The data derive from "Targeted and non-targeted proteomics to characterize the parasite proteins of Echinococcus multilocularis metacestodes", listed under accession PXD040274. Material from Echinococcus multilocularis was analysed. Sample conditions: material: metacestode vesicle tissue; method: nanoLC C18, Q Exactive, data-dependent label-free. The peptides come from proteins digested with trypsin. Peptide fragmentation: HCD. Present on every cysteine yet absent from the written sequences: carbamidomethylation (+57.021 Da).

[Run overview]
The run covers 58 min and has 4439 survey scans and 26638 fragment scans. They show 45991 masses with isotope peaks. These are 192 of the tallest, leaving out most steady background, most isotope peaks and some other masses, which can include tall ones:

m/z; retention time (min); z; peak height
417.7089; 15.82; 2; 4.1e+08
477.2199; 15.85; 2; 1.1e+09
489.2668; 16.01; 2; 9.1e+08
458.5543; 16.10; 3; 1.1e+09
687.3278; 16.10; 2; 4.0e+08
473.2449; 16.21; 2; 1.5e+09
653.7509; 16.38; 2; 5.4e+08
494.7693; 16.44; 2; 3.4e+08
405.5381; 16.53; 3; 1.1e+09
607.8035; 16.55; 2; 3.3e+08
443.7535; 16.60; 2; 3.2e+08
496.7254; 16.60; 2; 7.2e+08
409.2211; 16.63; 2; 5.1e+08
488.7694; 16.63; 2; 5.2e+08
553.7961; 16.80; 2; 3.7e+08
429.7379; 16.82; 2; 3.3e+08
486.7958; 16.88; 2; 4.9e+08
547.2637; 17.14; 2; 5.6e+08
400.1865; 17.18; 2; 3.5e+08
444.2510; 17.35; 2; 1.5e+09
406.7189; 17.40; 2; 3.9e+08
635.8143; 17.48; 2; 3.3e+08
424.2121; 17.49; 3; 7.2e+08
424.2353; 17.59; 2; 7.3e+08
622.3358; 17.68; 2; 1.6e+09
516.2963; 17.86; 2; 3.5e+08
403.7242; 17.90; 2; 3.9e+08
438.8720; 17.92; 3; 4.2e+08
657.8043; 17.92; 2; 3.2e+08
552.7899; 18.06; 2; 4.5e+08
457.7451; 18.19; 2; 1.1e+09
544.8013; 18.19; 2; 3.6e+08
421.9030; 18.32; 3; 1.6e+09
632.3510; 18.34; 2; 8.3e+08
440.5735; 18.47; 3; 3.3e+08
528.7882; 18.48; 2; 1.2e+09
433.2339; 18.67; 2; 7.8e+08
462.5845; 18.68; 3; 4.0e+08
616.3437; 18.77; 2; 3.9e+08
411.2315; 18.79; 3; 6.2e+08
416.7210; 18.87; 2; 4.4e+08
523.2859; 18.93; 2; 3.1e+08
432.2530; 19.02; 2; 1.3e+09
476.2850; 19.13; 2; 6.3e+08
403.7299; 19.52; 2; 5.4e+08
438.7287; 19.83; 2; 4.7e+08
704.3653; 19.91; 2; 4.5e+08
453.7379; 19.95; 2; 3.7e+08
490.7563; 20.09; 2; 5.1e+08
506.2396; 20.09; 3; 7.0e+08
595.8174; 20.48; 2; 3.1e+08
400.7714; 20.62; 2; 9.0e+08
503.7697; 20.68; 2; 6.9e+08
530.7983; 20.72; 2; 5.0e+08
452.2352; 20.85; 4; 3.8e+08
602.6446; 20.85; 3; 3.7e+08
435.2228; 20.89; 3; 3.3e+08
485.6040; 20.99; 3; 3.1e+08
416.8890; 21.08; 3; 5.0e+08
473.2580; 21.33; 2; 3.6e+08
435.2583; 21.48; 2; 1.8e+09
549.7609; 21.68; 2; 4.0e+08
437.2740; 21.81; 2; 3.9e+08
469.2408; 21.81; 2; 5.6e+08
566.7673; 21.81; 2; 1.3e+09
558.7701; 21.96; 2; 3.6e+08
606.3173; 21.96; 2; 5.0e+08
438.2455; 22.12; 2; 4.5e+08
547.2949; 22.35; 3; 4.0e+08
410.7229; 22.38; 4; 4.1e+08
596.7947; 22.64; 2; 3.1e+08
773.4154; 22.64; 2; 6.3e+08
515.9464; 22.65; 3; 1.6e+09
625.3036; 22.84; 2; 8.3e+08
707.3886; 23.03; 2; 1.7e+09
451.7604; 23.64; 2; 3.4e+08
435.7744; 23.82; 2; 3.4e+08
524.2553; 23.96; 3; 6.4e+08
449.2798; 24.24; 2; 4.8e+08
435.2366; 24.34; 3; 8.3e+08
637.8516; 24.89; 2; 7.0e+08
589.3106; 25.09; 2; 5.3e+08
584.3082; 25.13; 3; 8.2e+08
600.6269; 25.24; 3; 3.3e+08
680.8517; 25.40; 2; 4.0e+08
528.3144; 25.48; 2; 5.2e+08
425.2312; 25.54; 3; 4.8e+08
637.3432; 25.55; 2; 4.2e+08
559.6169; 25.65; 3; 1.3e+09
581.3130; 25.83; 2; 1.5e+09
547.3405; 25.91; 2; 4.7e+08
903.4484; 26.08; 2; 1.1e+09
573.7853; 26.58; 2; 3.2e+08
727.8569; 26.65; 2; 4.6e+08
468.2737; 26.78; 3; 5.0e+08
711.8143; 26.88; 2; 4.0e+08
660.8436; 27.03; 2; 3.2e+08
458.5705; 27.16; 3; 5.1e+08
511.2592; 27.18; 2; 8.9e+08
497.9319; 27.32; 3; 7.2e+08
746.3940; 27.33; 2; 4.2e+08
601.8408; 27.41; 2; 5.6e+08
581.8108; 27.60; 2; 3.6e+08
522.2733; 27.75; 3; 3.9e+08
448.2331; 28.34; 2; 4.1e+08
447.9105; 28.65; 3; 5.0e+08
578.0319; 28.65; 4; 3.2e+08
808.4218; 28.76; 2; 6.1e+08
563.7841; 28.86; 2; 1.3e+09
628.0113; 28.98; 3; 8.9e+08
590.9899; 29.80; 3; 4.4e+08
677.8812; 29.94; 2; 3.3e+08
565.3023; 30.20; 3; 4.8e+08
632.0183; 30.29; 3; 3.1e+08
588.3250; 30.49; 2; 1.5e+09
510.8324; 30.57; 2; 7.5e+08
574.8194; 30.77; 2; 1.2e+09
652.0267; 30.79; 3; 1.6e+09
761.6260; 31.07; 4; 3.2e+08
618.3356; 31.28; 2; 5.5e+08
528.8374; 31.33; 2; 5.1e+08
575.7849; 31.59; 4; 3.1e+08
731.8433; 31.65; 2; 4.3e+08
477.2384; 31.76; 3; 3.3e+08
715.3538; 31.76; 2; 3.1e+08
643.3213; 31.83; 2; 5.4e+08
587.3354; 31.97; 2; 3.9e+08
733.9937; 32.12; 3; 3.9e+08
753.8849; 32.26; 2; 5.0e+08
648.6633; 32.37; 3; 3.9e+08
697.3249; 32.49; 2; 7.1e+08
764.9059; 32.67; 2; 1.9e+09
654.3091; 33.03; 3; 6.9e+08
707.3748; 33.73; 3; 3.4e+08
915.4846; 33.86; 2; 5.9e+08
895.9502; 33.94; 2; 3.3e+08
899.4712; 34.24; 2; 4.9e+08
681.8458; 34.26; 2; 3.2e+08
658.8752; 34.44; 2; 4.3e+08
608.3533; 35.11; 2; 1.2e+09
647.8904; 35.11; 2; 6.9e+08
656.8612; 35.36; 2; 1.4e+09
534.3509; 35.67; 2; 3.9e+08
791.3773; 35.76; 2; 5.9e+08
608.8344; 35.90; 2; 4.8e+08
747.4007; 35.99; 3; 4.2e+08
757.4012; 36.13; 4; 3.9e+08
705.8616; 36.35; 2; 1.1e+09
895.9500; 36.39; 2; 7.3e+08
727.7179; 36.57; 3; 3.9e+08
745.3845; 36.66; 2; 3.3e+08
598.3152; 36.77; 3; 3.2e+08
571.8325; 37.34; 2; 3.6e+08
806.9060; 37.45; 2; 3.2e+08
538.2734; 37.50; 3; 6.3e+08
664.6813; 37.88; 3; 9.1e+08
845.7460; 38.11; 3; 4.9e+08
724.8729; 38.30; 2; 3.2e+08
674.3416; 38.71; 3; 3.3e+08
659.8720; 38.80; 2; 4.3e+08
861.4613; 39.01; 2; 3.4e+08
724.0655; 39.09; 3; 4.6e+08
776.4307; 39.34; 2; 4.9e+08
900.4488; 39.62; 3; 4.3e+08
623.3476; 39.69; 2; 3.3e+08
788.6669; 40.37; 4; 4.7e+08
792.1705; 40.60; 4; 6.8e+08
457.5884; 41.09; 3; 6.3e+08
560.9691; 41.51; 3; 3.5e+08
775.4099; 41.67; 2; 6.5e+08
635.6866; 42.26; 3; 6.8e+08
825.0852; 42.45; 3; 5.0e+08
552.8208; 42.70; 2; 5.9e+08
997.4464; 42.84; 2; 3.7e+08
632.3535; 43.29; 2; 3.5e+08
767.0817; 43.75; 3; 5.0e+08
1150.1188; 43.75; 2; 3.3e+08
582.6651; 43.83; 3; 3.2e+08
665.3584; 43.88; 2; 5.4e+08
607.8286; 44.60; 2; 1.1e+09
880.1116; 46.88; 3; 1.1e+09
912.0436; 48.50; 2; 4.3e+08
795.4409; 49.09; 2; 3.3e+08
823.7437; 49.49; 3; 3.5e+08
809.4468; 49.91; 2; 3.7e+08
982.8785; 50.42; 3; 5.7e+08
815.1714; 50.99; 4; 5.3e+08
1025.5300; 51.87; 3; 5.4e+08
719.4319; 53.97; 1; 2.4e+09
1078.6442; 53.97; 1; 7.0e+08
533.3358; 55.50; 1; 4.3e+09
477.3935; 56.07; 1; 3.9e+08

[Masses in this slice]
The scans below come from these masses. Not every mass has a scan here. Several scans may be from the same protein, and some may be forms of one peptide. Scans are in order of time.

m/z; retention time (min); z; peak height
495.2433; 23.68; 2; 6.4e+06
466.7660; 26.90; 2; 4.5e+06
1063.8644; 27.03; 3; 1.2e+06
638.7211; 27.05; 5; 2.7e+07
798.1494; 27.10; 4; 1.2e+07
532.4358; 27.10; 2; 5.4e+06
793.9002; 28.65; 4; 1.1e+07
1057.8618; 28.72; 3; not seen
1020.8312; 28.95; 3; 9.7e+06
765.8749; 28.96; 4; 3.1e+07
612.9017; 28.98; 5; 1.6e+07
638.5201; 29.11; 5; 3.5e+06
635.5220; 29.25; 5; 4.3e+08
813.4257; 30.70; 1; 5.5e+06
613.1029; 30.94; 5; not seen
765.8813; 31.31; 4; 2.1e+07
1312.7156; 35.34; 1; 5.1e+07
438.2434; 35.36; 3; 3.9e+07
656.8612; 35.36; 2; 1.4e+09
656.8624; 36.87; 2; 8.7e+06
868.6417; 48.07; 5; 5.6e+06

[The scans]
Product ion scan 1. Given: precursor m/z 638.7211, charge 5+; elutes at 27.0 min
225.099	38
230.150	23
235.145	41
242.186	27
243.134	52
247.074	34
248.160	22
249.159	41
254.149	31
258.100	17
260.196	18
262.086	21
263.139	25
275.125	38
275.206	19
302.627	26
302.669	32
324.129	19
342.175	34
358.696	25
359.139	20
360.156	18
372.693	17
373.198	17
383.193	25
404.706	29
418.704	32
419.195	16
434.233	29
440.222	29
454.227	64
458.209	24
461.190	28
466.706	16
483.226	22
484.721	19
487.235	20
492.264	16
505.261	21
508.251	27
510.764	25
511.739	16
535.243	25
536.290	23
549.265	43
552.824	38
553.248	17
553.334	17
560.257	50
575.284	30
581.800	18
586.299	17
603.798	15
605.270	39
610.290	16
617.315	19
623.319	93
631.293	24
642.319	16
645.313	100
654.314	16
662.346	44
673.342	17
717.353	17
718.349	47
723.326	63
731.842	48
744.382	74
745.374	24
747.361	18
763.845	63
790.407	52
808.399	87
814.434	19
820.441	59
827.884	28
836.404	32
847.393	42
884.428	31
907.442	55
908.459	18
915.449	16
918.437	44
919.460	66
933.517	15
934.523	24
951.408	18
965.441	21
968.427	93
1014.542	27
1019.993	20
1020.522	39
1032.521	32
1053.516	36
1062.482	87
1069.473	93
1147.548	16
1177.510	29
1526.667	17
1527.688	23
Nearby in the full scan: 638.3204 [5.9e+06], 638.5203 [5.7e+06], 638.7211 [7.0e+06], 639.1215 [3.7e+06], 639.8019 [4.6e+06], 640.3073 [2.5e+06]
Call: ALADHHVYLEGTLLKPNM[Oxidation]VTCGQSCTKK via the M+2 peak - 0.99
Source protein: Fructose-bisphosphate aldolase (FBPA, Q9GP32)
Explained peaks:
275.206 y2
536.290 y4
623.319 y5
808.399 y7
404.706 y7^2+
968.427 y8
484.721 y8^2+
1069.473 y9
535.243 y9^2+
1526.667 y13
763.845 y13^2+
827.884 y14^2+
884.428 y15^2+
1019.993 y18^2+
508.251 b5
645.313 b6
744.382 b7
372.693 b7^2+
907.442 b8
454.227 b8^2+
1020.522 b9
510.764 b9^2+
575.284 b10^2+
603.798 b11^2+
654.314 b12^2+
951.408 y8-17
731.842 y13-64^2+
617.315 a6
324.129 internal ADH
359.139 internal PNM[Oxidation]
458.209 internal PNM[Oxidation]V
461.190 internal ADHH
487.235 internal KPNM[Oxidation]
373.198 b7^2+ M+1

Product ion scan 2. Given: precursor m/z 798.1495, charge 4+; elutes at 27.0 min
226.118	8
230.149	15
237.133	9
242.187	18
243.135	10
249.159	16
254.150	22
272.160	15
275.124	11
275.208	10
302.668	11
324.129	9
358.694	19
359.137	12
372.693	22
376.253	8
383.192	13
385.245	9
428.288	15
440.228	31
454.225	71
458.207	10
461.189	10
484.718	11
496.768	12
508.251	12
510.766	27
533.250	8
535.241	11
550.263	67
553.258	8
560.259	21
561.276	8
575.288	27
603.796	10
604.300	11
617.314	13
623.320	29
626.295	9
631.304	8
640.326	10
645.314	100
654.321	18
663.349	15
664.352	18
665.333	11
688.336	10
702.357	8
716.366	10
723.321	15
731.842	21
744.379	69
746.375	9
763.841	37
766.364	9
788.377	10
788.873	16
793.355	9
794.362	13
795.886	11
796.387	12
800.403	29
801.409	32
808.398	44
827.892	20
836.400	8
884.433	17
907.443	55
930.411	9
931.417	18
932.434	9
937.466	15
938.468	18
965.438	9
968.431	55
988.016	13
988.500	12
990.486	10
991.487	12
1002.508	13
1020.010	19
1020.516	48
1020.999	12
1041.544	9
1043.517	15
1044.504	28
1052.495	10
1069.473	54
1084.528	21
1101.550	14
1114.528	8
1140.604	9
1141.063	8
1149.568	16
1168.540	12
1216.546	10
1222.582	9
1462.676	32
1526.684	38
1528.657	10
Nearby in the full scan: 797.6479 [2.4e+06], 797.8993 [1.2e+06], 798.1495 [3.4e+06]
Call: ALADHHVYLEGTLLKPNM[Oxidation]VTCGQSCTKK via the M+2 peak - 0.99
Source protein: Fructose-bisphosphate aldolase (FBPA, Q9GP32)
Explained peaks:
275.208 y2
376.253 y3
623.320 y5
808.398 y7
968.431 y8
484.718 y8^2+
1069.473 y9
535.241 y9^2+
1168.540 y10
1526.684 y13
763.841 y13^2+
827.892 y14^2+
884.433 y15^2+
991.487 y17^2+
1020.010 y18^2+
1084.528 y19^2+
1141.063 y20^2+
508.251 b5
645.314 b6
744.379 b7
372.693 b7^2+
907.443 b8
454.225 b8^2+
1020.516 b9
510.766 b9^2+
1149.568 b10
575.288 b10^2+
603.796 b11^2+
654.321 b12^2+
1462.676 y13-64
731.842 y13-64^2+
795.886 y14-64^2+
1002.508 b9-18
617.314 a6
230.149 internal TK
237.133 internal HV
242.187 internal LK
243.135 internal LE
254.150 internal GTL-18
272.160 internal GTL
275.124 internal HH
324.129 internal ADH
359.137 internal PNM[Oxidation]
385.245 internal GTLL
458.207 internal PNM[Oxidation]V
461.189 internal ADHH
604.300 b11^2+ M+1
796.387 y14-64^2+ M+1

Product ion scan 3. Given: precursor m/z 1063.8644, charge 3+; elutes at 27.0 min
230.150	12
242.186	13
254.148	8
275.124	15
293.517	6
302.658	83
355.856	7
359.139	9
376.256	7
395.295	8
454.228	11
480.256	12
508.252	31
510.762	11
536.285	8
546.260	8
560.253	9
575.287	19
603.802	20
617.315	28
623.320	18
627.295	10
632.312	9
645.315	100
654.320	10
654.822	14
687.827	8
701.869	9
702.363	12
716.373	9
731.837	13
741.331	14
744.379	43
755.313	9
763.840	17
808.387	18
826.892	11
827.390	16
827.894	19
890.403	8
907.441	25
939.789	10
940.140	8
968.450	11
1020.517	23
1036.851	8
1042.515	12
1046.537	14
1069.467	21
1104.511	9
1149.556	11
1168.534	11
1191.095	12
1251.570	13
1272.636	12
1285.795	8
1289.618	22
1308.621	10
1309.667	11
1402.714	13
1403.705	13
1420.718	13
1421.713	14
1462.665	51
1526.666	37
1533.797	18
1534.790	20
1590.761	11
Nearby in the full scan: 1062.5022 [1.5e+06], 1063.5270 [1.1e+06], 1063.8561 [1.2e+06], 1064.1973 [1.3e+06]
Call: ALADHHVYLEGTLLKPNM[Oxidation]VTCGQSCTKK via the M+2 peak - 0.99
Source protein: Fructose-bisphosphate aldolase (FBPA, Q9GP32)
Explained peaks:
376.256 y3
536.285 y4
623.320 y5
808.387 y7
1069.467 y9
1168.534 y10
1526.666 y13
763.840 y13^2+
827.894 y14^2+
508.252 b5
645.315 b6
744.379 b7
907.441 b8
454.228 b8^2+
1020.517 b9
510.762 b9^2+
1149.556 b10
575.287 b10^2+
603.802 b11^2+
654.320 b12^2+
1420.718 b13
1533.797 b14
1462.665 y13-64
731.837 y13-64^2+
1590.761 y14-64
627.295 b6-18
1289.618 b12-18
1402.714 b13-18
701.869 b13-18^2+
480.256 a5
617.315 a6
230.150 internal TK
242.186 internal LK
275.124 internal HH
359.139 internal PNM[Oxidation]
654.822 b12^2+ M+1
1421.713 b13 M+1
1534.790 b14 M+1

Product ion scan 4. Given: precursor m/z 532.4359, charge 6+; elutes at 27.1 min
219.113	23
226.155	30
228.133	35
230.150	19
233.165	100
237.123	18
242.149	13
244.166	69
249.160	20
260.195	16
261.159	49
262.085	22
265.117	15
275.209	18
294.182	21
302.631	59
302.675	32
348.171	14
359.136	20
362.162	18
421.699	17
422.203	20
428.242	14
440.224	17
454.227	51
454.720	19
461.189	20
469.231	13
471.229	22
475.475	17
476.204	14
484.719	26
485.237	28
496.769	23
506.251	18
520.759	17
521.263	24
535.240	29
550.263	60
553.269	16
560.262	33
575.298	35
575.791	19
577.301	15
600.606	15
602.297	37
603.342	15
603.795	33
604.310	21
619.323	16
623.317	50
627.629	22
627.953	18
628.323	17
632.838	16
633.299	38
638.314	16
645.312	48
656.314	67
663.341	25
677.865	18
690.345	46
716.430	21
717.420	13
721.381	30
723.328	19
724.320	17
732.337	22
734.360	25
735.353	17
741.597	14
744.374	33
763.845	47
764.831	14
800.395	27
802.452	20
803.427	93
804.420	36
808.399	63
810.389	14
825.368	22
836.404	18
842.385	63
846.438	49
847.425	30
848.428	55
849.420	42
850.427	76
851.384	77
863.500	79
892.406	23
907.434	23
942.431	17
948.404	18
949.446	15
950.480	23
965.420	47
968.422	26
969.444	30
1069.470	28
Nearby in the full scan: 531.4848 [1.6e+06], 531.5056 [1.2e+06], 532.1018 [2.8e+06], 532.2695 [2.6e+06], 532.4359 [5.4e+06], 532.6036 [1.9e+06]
Call: ALADHHVYLEGTLLKPNM[Oxidation]VTCGQSCTKK via the M+2 peak - 0.90
Source protein: Fructose-bisphosphate aldolase (FBPA, Q9GP32)
Explained peaks:
275.209 y2
623.317 y5
808.399 y7
968.422 y8
484.719 y8^2+
1069.470 y9
535.240 y9^2+
763.845 y13^2+
848.428 y22^3+
645.312 b6
744.374 b7
907.434 b8
454.227 b8^2+
575.298 b10^2+
603.795 b11^2+
734.360 y6-17
476.204 y8-17^2+
359.136 internal PNM[Oxidation]
461.189 internal ADHH

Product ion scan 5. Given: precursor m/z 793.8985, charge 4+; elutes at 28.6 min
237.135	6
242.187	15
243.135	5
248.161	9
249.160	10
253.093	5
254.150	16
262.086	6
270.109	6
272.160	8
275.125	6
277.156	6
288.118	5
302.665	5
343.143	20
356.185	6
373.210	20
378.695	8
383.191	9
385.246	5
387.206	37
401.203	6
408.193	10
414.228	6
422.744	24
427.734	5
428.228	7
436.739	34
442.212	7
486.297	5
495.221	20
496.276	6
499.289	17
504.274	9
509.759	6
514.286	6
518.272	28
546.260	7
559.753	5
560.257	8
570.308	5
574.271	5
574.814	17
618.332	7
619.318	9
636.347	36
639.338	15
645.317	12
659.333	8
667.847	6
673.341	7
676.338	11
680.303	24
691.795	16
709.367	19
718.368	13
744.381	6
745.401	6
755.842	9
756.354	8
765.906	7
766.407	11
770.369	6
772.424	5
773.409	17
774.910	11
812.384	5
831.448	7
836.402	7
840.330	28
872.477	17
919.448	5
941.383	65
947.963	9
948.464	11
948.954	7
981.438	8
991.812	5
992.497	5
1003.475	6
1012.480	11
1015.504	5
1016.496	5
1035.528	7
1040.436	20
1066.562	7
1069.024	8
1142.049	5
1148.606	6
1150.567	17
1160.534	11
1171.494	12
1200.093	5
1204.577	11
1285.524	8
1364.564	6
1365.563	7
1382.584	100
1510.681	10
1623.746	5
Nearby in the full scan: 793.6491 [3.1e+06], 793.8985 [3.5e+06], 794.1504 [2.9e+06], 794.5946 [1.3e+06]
Call: not identified

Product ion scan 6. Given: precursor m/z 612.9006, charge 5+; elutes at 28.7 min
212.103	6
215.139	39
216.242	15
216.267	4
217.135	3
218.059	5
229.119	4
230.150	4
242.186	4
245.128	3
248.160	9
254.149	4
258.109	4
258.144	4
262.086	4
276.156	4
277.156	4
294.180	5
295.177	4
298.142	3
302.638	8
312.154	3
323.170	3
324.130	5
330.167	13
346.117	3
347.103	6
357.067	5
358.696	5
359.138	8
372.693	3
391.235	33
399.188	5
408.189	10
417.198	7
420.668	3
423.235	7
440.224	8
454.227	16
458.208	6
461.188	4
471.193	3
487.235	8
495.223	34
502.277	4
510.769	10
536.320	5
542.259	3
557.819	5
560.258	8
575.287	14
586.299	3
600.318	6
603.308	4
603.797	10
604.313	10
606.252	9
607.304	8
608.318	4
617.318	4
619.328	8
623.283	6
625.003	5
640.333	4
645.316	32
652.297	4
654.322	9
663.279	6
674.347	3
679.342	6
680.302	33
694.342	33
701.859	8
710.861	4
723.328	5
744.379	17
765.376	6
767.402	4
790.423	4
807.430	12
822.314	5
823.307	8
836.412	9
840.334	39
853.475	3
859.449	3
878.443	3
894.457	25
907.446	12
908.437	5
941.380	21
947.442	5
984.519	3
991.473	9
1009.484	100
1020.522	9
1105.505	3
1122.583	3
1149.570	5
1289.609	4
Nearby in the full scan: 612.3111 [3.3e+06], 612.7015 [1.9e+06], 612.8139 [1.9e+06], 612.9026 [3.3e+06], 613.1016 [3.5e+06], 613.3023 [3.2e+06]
Call: ALADHHVYLEGTLLKPNM[Oxidation]VTCGQSCTK via the M+1 peak - 0.90; ALADHHVYLEGTLLKPN[Deamidated]M[Oxidation]VTCGQSCTK - 0.05
Either deamidation, or the instrument picked a heavier isotope.
Source protein: Fructose-bisphosphate aldolase (FBPA, Q9GP32)
Explained peaks, assuming the first:
248.160 y2
408.189 y3
495.223 y4
623.283 y5
680.302 y6
840.334 y7
420.668 y7^2+
941.380 y8
471.193 y8^2+
645.316 b6
744.379 b7
372.693 b7^2+
907.446 b8
454.227 b8^2+
1020.522 b9
510.769 b9^2+
1149.570 b10
575.287 b10^2+
603.797 b11^2+
654.322 b12^2+
710.861 b13^2+
767.402 b14^2+
625.003 b17^3+
230.150 y2-18
606.252 y5-17
663.279 y6-17
822.314 y7-18
823.307 y7-17
947.442 y17-17^2+
1289.609 b12-18
701.859 b13-18^2+
617.318 a6
324.130 internal ADH
346.117 internal CGQ
359.138 internal PNM[Oxidation]
458.208 internal PNM[Oxidation]V
461.188 internal ADHH
487.235 internal KPNM[Oxidation]

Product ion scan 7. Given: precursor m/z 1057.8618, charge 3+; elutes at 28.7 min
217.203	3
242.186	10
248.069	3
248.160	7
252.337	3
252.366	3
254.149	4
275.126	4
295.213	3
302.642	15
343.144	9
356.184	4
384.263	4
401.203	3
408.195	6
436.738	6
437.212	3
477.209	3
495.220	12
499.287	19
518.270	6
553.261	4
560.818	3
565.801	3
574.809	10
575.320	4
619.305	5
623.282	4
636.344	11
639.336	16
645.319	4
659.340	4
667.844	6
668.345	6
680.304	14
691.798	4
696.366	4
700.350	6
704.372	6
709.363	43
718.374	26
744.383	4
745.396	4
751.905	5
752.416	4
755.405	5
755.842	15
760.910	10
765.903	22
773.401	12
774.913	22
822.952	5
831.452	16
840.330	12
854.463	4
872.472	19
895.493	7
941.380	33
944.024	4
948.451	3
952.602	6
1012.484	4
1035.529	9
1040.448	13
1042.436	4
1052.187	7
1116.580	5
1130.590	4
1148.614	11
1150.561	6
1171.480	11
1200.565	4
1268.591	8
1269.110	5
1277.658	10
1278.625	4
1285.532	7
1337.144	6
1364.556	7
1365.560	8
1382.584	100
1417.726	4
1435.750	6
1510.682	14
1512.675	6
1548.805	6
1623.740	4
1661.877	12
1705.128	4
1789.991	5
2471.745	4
Call: KALADHHVYLEGTLLKPNMVTCGQSCTK - 0.99
Source protein: Fructose-bisphosphate aldolase (FBPA, Q9GP32)
Explained peaks:
248.160 y2
408.195 y3
495.220 y4
623.282 y5
680.304 y6
840.330 y7
941.380 y8
1040.448 y9
1171.480 y10
1285.532 y11
1382.584 y12
691.798 y12^2+
1510.682 y13
755.842 y13^2+
1623.740 y14
1012.484 y18^2+
1150.561 y20^2+
1337.144 y23^2+
384.263 b4
499.287 b5
636.344 b6
773.401 b7
872.472 b8
436.738 b8^2+
1035.529 b9
518.270 b9^2+
1148.614 b10
574.809 b10^2+
1277.658 b11
639.336 b11^2+
667.844 b12^2+
1435.750 b13
718.374 b13^2+
1548.805 b14
774.913 b14^2+
1661.877 b15
831.452 b15^2+
1789.991 b16
895.493 b16^2+
944.024 b17^2+
477.209 y4-18
1364.556 y12-18
1365.560 y12-17
295.213 b3-18
755.405 b7-18
854.463 b8-18
1130.590 b10-18
565.801 b10-18^2+
659.340 b12-17^2+
1417.726 b13-18
709.363 b13-18^2+
765.903 b14-18^2+
822.952 b15-17^2+
1052.187 parent-17^3+
242.186 internal LK
248.069 internal SC
275.126 internal HH
343.144 internal PNM
401.203 internal LEGT
437.212 internal LADH
668.345 b12^2+ M+1

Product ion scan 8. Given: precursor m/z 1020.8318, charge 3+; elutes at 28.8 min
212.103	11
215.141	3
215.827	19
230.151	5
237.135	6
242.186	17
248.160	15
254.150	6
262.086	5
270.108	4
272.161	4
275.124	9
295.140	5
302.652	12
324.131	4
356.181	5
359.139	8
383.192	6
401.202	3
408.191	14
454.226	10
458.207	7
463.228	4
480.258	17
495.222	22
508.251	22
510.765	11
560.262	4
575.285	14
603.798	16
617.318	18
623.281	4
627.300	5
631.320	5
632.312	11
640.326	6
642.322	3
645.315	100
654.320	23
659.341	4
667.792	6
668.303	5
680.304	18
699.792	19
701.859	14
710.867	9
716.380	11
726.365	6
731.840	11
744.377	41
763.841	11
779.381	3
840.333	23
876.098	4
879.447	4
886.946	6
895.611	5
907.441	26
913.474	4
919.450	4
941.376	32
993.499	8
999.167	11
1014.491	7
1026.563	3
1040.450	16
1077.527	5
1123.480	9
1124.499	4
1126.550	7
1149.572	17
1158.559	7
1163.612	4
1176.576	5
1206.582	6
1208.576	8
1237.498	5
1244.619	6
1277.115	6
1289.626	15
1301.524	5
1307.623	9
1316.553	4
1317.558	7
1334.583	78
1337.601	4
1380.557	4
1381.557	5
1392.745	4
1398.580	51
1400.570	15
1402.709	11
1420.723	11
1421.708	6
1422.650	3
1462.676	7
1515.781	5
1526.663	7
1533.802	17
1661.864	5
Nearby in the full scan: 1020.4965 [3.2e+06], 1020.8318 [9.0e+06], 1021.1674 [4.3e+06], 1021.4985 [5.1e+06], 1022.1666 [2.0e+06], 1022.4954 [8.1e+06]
Call: ALADHHVYLEGTLLKPNM[Oxidation]VTCGQSCTK via the M+1 peak - 0.99
Source protein: Fructose-bisphosphate aldolase (FBPA, Q9GP32)
Explained peaks:
248.160 y2
408.191 y3
495.222 y4
623.281 y5
680.304 y6
840.333 y7
941.376 y8
1040.450 y9
1301.524 y11
1398.580 y12
699.792 y12^2+
1526.663 y13
763.841 y13^2+
1158.559 y20^2+
508.251 b5
645.315 b6
744.377 b7
907.441 b8
454.226 b8^2+
510.765 b9^2+
1149.572 b10
575.285 b10^2+
1206.582 b11
603.798 b11^2+
1307.623 b12
654.320 b12^2+
1420.723 b13
710.867 b13^2+
1533.802 b14
230.151 y2-18
1123.480 y10-64
1334.583 y12-64
1380.557 y12-18
1381.557 y12-17
667.792 y12-64^2+
1462.676 y13-64
731.840 y13-64^2+
1126.550 y20-64^2+
627.300 b6-18
726.365 b7-18
1289.626 b12-18
1402.709 b13-18
701.859 b13-18^2+
1515.781 b14-18
480.258 a5
617.318 a6
716.380 a7
879.447 a8
999.167 parent-64^3+
1014.491 parent-18^3+
212.103 internal PN
215.141 internal TL
237.135 internal HV
242.186 internal LK
254.150 internal GTL-18
262.086 internal NM[Oxidation]
272.161 internal GTL
275.124 internal HH
324.131 internal ADH
359.139 internal PNM[Oxidation]
401.202 internal LEGT
458.207 internal PNM[Oxidation]V

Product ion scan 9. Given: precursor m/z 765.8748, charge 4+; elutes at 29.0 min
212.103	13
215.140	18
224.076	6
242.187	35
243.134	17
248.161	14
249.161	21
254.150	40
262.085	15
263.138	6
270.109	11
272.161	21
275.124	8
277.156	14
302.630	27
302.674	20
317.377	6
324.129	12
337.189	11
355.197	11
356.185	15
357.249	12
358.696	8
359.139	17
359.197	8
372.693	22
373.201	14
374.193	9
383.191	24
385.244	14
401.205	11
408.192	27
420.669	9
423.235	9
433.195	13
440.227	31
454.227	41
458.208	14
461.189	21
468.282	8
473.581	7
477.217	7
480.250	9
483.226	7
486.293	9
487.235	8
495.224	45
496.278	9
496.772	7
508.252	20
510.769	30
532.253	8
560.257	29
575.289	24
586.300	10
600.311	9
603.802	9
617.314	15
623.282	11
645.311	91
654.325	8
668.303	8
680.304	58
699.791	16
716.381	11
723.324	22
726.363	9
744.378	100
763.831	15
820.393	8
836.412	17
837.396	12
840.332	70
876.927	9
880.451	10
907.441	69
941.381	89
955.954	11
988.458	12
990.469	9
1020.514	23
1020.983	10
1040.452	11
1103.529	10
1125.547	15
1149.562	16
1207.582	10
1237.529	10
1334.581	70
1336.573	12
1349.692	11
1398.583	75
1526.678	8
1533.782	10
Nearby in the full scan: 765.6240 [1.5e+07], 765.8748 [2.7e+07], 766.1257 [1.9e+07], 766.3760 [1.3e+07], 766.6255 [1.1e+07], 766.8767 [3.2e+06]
Call: ALADHHVYLEGTLLKPNM[Oxidation]VTCGQSCTK via the M+1 peak - 0.99
Source protein: Fructose-bisphosphate aldolase (FBPA, Q9GP32)
Explained peaks:
248.161 y2
408.192 y3
495.224 y4
623.282 y5
680.304 y6
840.332 y7
420.669 y7^2+
941.381 y8
1040.452 y9
1398.583 y12
699.791 y12^2+
1526.678 y13
820.393 y14^2+
876.927 y15^2+
955.954 y17^2+
508.252 b5
645.311 b6
744.378 b7
372.693 b7^2+
907.441 b8
454.227 b8^2+
510.769 b9^2+
1149.562 b10
575.289 b10^2+
603.802 b11^2+
654.325 b12^2+
477.217 y4-18
1237.529 y11-64
1334.581 y12-64
726.363 b7-18
617.314 a6
716.381 a7
212.103 internal PN
215.140 internal TL
242.187 internal LK
243.134 internal LE
249.161 internal YL-28
254.150 internal GTL-18
262.085 internal NM[Oxidation]
263.138 internal VY
272.161 internal GTL
275.124 internal HH
277.156 internal YL
324.129 internal ADH
359.139 internal PNM[Oxidation]
374.193 internal HHV
385.244 internal GTLL
401.205 internal LEGT
458.208 internal PNM[Oxidation]V
461.189 internal ADHH
487.235 internal KPNM[Oxidation]

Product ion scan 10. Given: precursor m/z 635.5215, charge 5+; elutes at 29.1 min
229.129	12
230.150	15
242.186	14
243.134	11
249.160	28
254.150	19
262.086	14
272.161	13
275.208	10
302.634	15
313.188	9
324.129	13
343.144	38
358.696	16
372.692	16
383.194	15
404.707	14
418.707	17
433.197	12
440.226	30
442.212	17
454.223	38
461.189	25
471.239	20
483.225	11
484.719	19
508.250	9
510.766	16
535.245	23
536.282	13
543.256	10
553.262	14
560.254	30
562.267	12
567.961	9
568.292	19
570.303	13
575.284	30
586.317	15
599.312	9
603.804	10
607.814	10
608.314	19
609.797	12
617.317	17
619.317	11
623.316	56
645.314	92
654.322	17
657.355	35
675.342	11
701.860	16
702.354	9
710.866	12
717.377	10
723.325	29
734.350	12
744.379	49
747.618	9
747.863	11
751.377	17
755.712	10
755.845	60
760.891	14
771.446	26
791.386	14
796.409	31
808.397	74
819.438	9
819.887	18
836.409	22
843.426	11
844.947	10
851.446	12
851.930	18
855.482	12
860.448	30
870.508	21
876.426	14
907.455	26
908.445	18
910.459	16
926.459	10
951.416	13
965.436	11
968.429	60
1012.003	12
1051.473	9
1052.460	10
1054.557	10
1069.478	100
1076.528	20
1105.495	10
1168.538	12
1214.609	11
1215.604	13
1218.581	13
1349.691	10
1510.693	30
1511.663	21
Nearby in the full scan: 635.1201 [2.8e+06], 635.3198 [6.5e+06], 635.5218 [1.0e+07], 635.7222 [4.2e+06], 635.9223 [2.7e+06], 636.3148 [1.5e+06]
Call: ALADHHVYLEGTLLKPNMVTCGQSCTKK via the M+2 peak - 0.99
Source protein: Fructose-bisphosphate aldolase (FBPA, Q9GP32)
Explained peaks:
275.208 y2
536.282 y4
623.316 y5
751.377 y6
808.397 y7
404.707 y7^2+
968.429 y8
484.719 y8^2+
1069.478 y9
535.245 y9^2+
1168.538 y10
1510.693 y13
755.845 y13^2+
819.887 y14^2+
876.426 y15^2+
1012.003 y18^2+
1076.528 y19^2+
755.712 y20^3+
1214.609 y21^2+
508.250 b5
645.314 b6
744.379 b7
372.692 b7^2+
907.455 b8
454.223 b8^2+
510.766 b9^2+
575.284 b10^2+
603.804 b11^2+
654.322 b12^2+
710.866 b13^2+
734.350 y6-17
791.386 y7-17
951.416 y8-17
1051.473 y9-18
1052.460 y9-17
701.860 b13-18^2+
617.317 a6
230.150 internal TK
242.186 internal LK
243.134 internal LE
254.150 internal GTL-18
262.086 internal TC
272.161 internal GTL
324.129 internal ADH
343.144 internal PNM
442.212 internal PNMV
461.189 internal ADHH
471.239 internal KPNM
543.256 internal PNMVT

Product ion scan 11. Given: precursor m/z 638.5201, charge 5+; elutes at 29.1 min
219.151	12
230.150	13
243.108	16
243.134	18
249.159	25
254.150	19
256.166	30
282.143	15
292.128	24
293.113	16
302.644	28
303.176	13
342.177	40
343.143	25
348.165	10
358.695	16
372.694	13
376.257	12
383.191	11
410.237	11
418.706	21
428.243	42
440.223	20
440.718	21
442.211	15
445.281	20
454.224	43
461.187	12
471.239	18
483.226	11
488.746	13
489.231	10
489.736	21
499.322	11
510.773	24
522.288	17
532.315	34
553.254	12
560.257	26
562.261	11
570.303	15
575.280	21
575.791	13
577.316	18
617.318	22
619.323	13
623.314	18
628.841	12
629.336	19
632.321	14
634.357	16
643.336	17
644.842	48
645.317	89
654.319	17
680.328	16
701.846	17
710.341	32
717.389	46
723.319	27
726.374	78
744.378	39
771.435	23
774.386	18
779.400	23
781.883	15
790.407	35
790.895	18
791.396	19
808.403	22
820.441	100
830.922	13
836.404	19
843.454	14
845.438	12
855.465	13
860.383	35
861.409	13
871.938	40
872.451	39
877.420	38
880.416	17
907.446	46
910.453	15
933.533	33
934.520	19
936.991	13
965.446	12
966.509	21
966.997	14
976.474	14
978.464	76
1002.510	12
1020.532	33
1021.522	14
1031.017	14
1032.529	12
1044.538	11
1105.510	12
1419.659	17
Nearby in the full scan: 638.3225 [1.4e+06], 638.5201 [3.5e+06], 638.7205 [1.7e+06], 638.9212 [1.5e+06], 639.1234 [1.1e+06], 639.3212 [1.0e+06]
Call: ALADHHVYLEGTLLKPNM[Oxidation]VTCGQSCTKK via the M+1 peak - 0.85
Source protein: Fructose-bisphosphate aldolase (FBPA, Q9GP32)
Explained peaks:
376.257 y3
623.314 y5
808.403 y7
680.328 y18^3+
256.166 b3
645.317 b6
744.378 b7
372.694 b7^2+
907.446 b8
454.224 b8^2+
1020.532 b9
510.773 b9^2+
575.280 b10^2+
654.319 b12^2+
936.991 b17^2+
726.374 b7-18
1002.510 b9-18
701.846 b13-18^2+
617.318 a6
461.187 internal ADHH

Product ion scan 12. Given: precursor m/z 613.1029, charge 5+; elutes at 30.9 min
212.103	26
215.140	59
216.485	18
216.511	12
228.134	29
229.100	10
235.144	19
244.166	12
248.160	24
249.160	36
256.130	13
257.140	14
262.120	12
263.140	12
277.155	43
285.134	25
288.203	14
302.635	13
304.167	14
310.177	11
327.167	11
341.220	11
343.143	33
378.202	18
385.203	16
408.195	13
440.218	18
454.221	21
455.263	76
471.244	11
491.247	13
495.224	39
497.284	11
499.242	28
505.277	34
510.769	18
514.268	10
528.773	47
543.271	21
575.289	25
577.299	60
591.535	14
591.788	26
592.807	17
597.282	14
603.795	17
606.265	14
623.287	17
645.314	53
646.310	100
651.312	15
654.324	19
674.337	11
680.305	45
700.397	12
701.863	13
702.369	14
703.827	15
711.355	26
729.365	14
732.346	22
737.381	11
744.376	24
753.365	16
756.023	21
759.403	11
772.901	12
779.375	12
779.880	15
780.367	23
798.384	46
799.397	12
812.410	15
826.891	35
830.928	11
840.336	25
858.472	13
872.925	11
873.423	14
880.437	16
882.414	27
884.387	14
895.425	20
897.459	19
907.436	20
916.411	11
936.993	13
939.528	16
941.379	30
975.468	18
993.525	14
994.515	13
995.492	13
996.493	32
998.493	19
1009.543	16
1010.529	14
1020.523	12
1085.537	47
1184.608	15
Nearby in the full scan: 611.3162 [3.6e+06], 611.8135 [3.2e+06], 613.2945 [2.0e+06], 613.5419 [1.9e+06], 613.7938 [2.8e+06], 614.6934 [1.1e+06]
Call: ALADHHVYLEGTLLKPNM[Oxidation]VTCGQSCTK via the M+2 peak - 0.99
Source protein: Fructose-bisphosphate aldolase (FBPA, Q9GP32)
Explained peaks:
248.160 y2
408.195 y3
495.224 y4
623.287 y5
680.305 y6
840.336 y7
941.379 y8
645.314 b6
744.376 b7
907.436 b8
454.221 b8^2+
1020.523 b9
510.769 b9^2+
575.289 b10^2+
603.795 b11^2+
654.324 b12^2+
936.993 b17^2+
1010.529 b18^2+
606.265 y5-17
701.863 b13-18^2+
702.369 b13-18^2+ M+1

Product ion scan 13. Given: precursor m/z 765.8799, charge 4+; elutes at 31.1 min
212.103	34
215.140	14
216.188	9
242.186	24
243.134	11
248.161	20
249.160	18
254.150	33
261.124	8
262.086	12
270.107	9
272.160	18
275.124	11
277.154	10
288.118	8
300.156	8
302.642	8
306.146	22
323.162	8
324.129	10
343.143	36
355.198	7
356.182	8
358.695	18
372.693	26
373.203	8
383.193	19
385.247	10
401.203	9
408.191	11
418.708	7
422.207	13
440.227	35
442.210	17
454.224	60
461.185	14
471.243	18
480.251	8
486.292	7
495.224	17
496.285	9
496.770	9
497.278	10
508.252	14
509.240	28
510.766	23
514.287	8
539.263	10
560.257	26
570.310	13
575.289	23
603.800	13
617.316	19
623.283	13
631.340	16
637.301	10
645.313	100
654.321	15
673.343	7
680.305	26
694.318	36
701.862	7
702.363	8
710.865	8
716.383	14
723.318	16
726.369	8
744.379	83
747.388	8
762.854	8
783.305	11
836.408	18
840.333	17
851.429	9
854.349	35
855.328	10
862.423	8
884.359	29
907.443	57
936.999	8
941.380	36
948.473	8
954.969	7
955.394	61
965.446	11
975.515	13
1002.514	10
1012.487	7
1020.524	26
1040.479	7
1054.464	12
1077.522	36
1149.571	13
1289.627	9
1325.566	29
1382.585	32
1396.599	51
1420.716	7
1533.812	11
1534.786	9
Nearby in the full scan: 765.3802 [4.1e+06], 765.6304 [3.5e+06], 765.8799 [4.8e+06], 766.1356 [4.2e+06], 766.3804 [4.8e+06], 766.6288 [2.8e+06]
Call: ALADHHVYLEGTLLKPNM[Oxidation]VTCGQSCTK via the M+1 peak - 0.85
Source protein: Fructose-bisphosphate aldolase (FBPA, Q9GP32)
Explained peaks:
248.161 y2
408.191 y3
495.224 y4
623.283 y5
680.305 y6
840.333 y7
941.380 y8
508.252 b5
645.313 b6
323.162 b6^2+
744.379 b7
372.693 b7^2+
907.443 b8
454.224 b8^2+
1020.524 b9
510.766 b9^2+
1149.571 b10
575.289 b10^2+
603.800 b11^2+
654.321 b12^2+
1420.716 b13
710.865 b13^2+
1533.812 b14
936.999 b17^2+
726.369 b7-18
1002.514 b9-18
1289.627 b12-18
701.862 b13-18^2+
617.316 a6
716.383 a7
254.150 internal GTL-18
270.107 internal EGT-18
272.160 internal GTL
288.118 internal EGT
300.156 internal LAD
324.129 internal ADH
385.247 internal GTLL
401.203 internal LEGT
702.363 b13-18^2+ M+1

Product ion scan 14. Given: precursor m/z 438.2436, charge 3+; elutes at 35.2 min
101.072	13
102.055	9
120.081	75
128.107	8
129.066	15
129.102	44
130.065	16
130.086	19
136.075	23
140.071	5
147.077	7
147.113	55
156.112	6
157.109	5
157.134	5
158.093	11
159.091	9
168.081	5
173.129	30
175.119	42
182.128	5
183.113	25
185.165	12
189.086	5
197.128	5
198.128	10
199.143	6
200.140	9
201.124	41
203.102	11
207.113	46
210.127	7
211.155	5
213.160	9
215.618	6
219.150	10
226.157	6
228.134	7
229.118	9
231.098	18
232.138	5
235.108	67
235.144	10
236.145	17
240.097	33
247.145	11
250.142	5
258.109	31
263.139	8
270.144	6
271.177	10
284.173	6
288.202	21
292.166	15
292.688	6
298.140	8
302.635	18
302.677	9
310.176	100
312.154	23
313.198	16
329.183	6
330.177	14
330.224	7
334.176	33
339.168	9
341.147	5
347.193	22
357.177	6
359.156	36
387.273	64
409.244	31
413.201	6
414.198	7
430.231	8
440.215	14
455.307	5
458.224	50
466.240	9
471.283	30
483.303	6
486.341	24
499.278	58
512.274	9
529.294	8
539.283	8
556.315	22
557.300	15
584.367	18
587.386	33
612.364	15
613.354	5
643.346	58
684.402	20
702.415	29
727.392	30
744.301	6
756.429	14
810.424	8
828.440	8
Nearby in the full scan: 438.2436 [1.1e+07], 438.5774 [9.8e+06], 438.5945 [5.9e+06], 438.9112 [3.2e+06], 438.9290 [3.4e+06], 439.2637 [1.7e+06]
Call: VTEQVLSFVYK - 0.99
Source protein: Fructose-bisphosphate aldolase (FBPA, Q9GP32)
Explained peaks:
147.113 y1
310.176 y2
409.244 y3
556.315 y4
643.346 y5
756.429 y6
201.124 b2
458.224 b4
129.102 y1-18
130.086 y1-17
292.166 y2-18
147.077 y2-17^2+
270.144 y4-17^2+
183.113 b2-18
312.154 b3-18
440.215 b4-18
539.283 b5-18
173.129 a2
430.231 a4
334.176 internal SFV
339.168 internal EQV-18
341.147 internal TEQ-18
357.177 internal EQV
359.156 internal TEQ
101.072 imm Q
102.055 imm E
120.081 imm F
136.075 imm Y
Probably co-isolated: RVGWLDTVVLR [z=3] - y1 175.119, y2 288.202, b3 313.198, y3 387.273, y4 486.341, b4 499.278, y5 587.386, b5 612.364, y6 702.415, b6 727.392, b7 828.440

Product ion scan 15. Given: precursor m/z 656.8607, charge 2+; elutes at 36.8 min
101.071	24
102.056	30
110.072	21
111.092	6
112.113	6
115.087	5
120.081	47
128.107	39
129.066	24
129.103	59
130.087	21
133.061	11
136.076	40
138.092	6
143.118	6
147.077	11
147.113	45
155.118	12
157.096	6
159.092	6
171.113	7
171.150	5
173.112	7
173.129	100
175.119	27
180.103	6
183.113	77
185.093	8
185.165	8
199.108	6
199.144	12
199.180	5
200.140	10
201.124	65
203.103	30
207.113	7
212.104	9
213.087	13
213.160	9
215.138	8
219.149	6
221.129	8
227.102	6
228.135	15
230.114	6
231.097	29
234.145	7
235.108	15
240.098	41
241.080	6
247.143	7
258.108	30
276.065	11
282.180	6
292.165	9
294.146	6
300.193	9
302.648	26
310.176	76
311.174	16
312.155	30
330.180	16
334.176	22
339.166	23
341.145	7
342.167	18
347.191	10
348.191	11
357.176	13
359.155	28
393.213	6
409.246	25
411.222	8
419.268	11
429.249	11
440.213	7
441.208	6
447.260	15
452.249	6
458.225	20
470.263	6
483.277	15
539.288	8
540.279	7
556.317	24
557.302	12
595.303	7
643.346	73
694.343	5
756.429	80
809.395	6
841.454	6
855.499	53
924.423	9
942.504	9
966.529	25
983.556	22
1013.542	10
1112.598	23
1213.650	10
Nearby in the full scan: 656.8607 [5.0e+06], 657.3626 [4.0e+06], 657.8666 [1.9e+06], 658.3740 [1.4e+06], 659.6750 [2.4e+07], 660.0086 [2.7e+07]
The same neutral mass as scan 14, at another charge, but 2 min later. Shared peaks include that scan's b2, b4, y1, y2, y3, y4, y5 and y6.
Call: VTEQVLSFVYK - 0.99
Source protein: Fructose-bisphosphate aldolase (FBPA, Q9GP32)
Explained peaks:
147.113 y1
310.176 y2
409.246 y3
556.317 y4
643.346 y5
756.429 y6
855.499 y7
983.556 y8
1112.598 y9
1213.650 y10
201.124 b2
458.225 b4
129.103 y1-18
130.087 y1-17
292.165 y2-18
966.529 y8-17
483.277 y8-18^2+
183.113 b2-18
312.155 b3-18
440.213 b4-18
539.288 b5-18
173.129 a2
185.165 internal VL-28
200.140 internal QV-28
203.103 internal TE-28
207.113 internal SF-28
213.087 internal TE-18
213.160 internal VL
219.149 internal FV-28
228.135 internal QV
230.114 internal EQ-28
231.097 internal TE
235.108 internal SF
240.098 internal EQ-18
247.143 internal FV
258.108 internal EQ
282.180 internal VLS-18
300.193 internal VLS
330.180 internal LSF-18
334.176 internal SFV
339.166 internal EQV-18
341.145 internal TEQ-18
348.191 internal LSF
357.176 internal EQV
359.155 internal TEQ
447.260 internal VLSF
470.263 internal EQVL
101.071 imm Q
102.056 imm E
120.081 imm F
136.076 imm Y

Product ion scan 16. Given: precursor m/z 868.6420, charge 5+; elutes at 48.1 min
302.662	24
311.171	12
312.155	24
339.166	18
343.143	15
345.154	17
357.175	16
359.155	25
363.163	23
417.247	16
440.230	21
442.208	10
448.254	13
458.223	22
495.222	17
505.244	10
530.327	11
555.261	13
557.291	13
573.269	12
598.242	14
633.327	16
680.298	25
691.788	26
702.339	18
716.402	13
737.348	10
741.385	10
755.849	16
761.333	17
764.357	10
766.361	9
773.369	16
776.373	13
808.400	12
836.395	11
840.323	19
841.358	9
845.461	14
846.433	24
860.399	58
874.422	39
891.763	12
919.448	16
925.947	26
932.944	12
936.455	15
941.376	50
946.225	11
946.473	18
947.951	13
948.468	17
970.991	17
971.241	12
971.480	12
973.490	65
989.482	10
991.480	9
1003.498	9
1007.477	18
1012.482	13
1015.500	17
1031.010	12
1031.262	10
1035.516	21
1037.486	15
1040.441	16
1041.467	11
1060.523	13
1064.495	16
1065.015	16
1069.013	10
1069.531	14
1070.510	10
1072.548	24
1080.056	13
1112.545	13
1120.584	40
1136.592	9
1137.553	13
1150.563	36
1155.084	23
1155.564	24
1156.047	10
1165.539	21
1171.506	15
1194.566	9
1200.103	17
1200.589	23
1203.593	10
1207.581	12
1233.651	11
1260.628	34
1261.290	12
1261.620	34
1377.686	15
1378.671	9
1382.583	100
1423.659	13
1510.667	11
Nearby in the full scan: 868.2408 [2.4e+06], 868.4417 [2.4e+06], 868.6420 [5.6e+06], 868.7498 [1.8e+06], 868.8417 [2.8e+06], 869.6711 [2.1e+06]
Call: VTEQVLSFVYKALADHHVYLEGTLLKPNMVTCGQSCTK via the M+2 peak - 0.90
Source protein: Fructose-bisphosphate aldolase (FBPA, Q9GP32)
Explained peaks:
495.222 y4
680.298 y6
840.323 y7
941.376 y8
1040.441 y9
1171.506 y10
1382.583 y12
691.788 y12^2+
1510.667 y13
755.849 y13^2+
919.448 y16^2+
947.951 y17^2+
1012.482 y18^2+
1069.013 y19^2+
1150.563 y20^2+
1200.103 y21^2+
891.763 y23^3+
991.480 y26^3+
458.223 b4
557.291 b5
860.399 y15-17^2+
1060.523 y19-17^2+
312.155 b3-18
339.166 internal EQV-18
343.143 internal PNM
345.154 internal NMV
357.175 internal EQV
359.155 internal TEQ
442.208 internal PNMV

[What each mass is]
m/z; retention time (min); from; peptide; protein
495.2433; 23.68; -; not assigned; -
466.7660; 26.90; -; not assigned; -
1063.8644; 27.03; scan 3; ALADHHVYLEGTLLKPNM[Oxidation]VTCGQSCTKK via the M+2 peak; FBPA
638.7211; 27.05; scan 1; ALADHHVYLEGTLLKPNM[Oxidation]VTCGQSCTKK via the M+2 peak; FBPA
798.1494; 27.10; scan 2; ALADHHVYLEGTLLKPNM[Oxidation]VTCGQSCTKK via the M+2 peak; FBPA
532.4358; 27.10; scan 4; ALADHHVYLEGTLLKPNM[Oxidation]VTCGQSCTKK via the M+2 peak; FBPA
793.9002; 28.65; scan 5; not assigned; -
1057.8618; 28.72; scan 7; KALADHHVYLEGTLLKPNMVTCGQSCTK; FBPA
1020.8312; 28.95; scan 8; ALADHHVYLEGTLLKPNM[Oxidation]VTCGQSCTK via the M+1 peak; FBPA
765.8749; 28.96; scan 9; ALADHHVYLEGTLLKPNM[Oxidation]VTCGQSCTK via the M+1 peak; FBPA
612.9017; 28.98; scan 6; ALADHHVYLEGTLLKPNM[Oxidation]VTCGQSCTK via the M+1 peak; FBPA
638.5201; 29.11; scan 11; ALADHHVYLEGTLLKPNM[Oxidation]VTCGQSCTKK via the M+1 peak; FBPA
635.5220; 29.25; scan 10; ALADHHVYLEGTLLKPNMVTCGQSCTKK via the M+2 peak; FBPA
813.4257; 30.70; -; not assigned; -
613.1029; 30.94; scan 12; ALADHHVYLEGTLLKPNM[Oxidation]VTCGQSCTK via the M+2 peak; FBPA
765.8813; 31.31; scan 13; ALADHHVYLEGTLLKPNM[Oxidation]VTCGQSCTK via the M+1 peak; FBPA
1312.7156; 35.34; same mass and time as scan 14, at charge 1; VTEQVLSFVYK; FBPA
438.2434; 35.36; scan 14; VTEQVLSFVYK; FBPA
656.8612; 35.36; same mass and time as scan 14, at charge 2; VTEQVLSFVYK; FBPA
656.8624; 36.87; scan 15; VTEQVLSFVYK; FBPA
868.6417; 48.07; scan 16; VTEQVLSFVYKALADHHVYLEGTLLKPNMVTCGQSCTK via the M+2 peak; FBPA

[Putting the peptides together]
- Scans 1, 2, 3, 4, 6, 7, 8, 9, 10, 11, 12, 13, 14, 15 and 16: 5 peptides of Fructose-bisphosphate aldolase (FBPA, Q9GP32). These scans cover residues 205-243 of its 363 residues.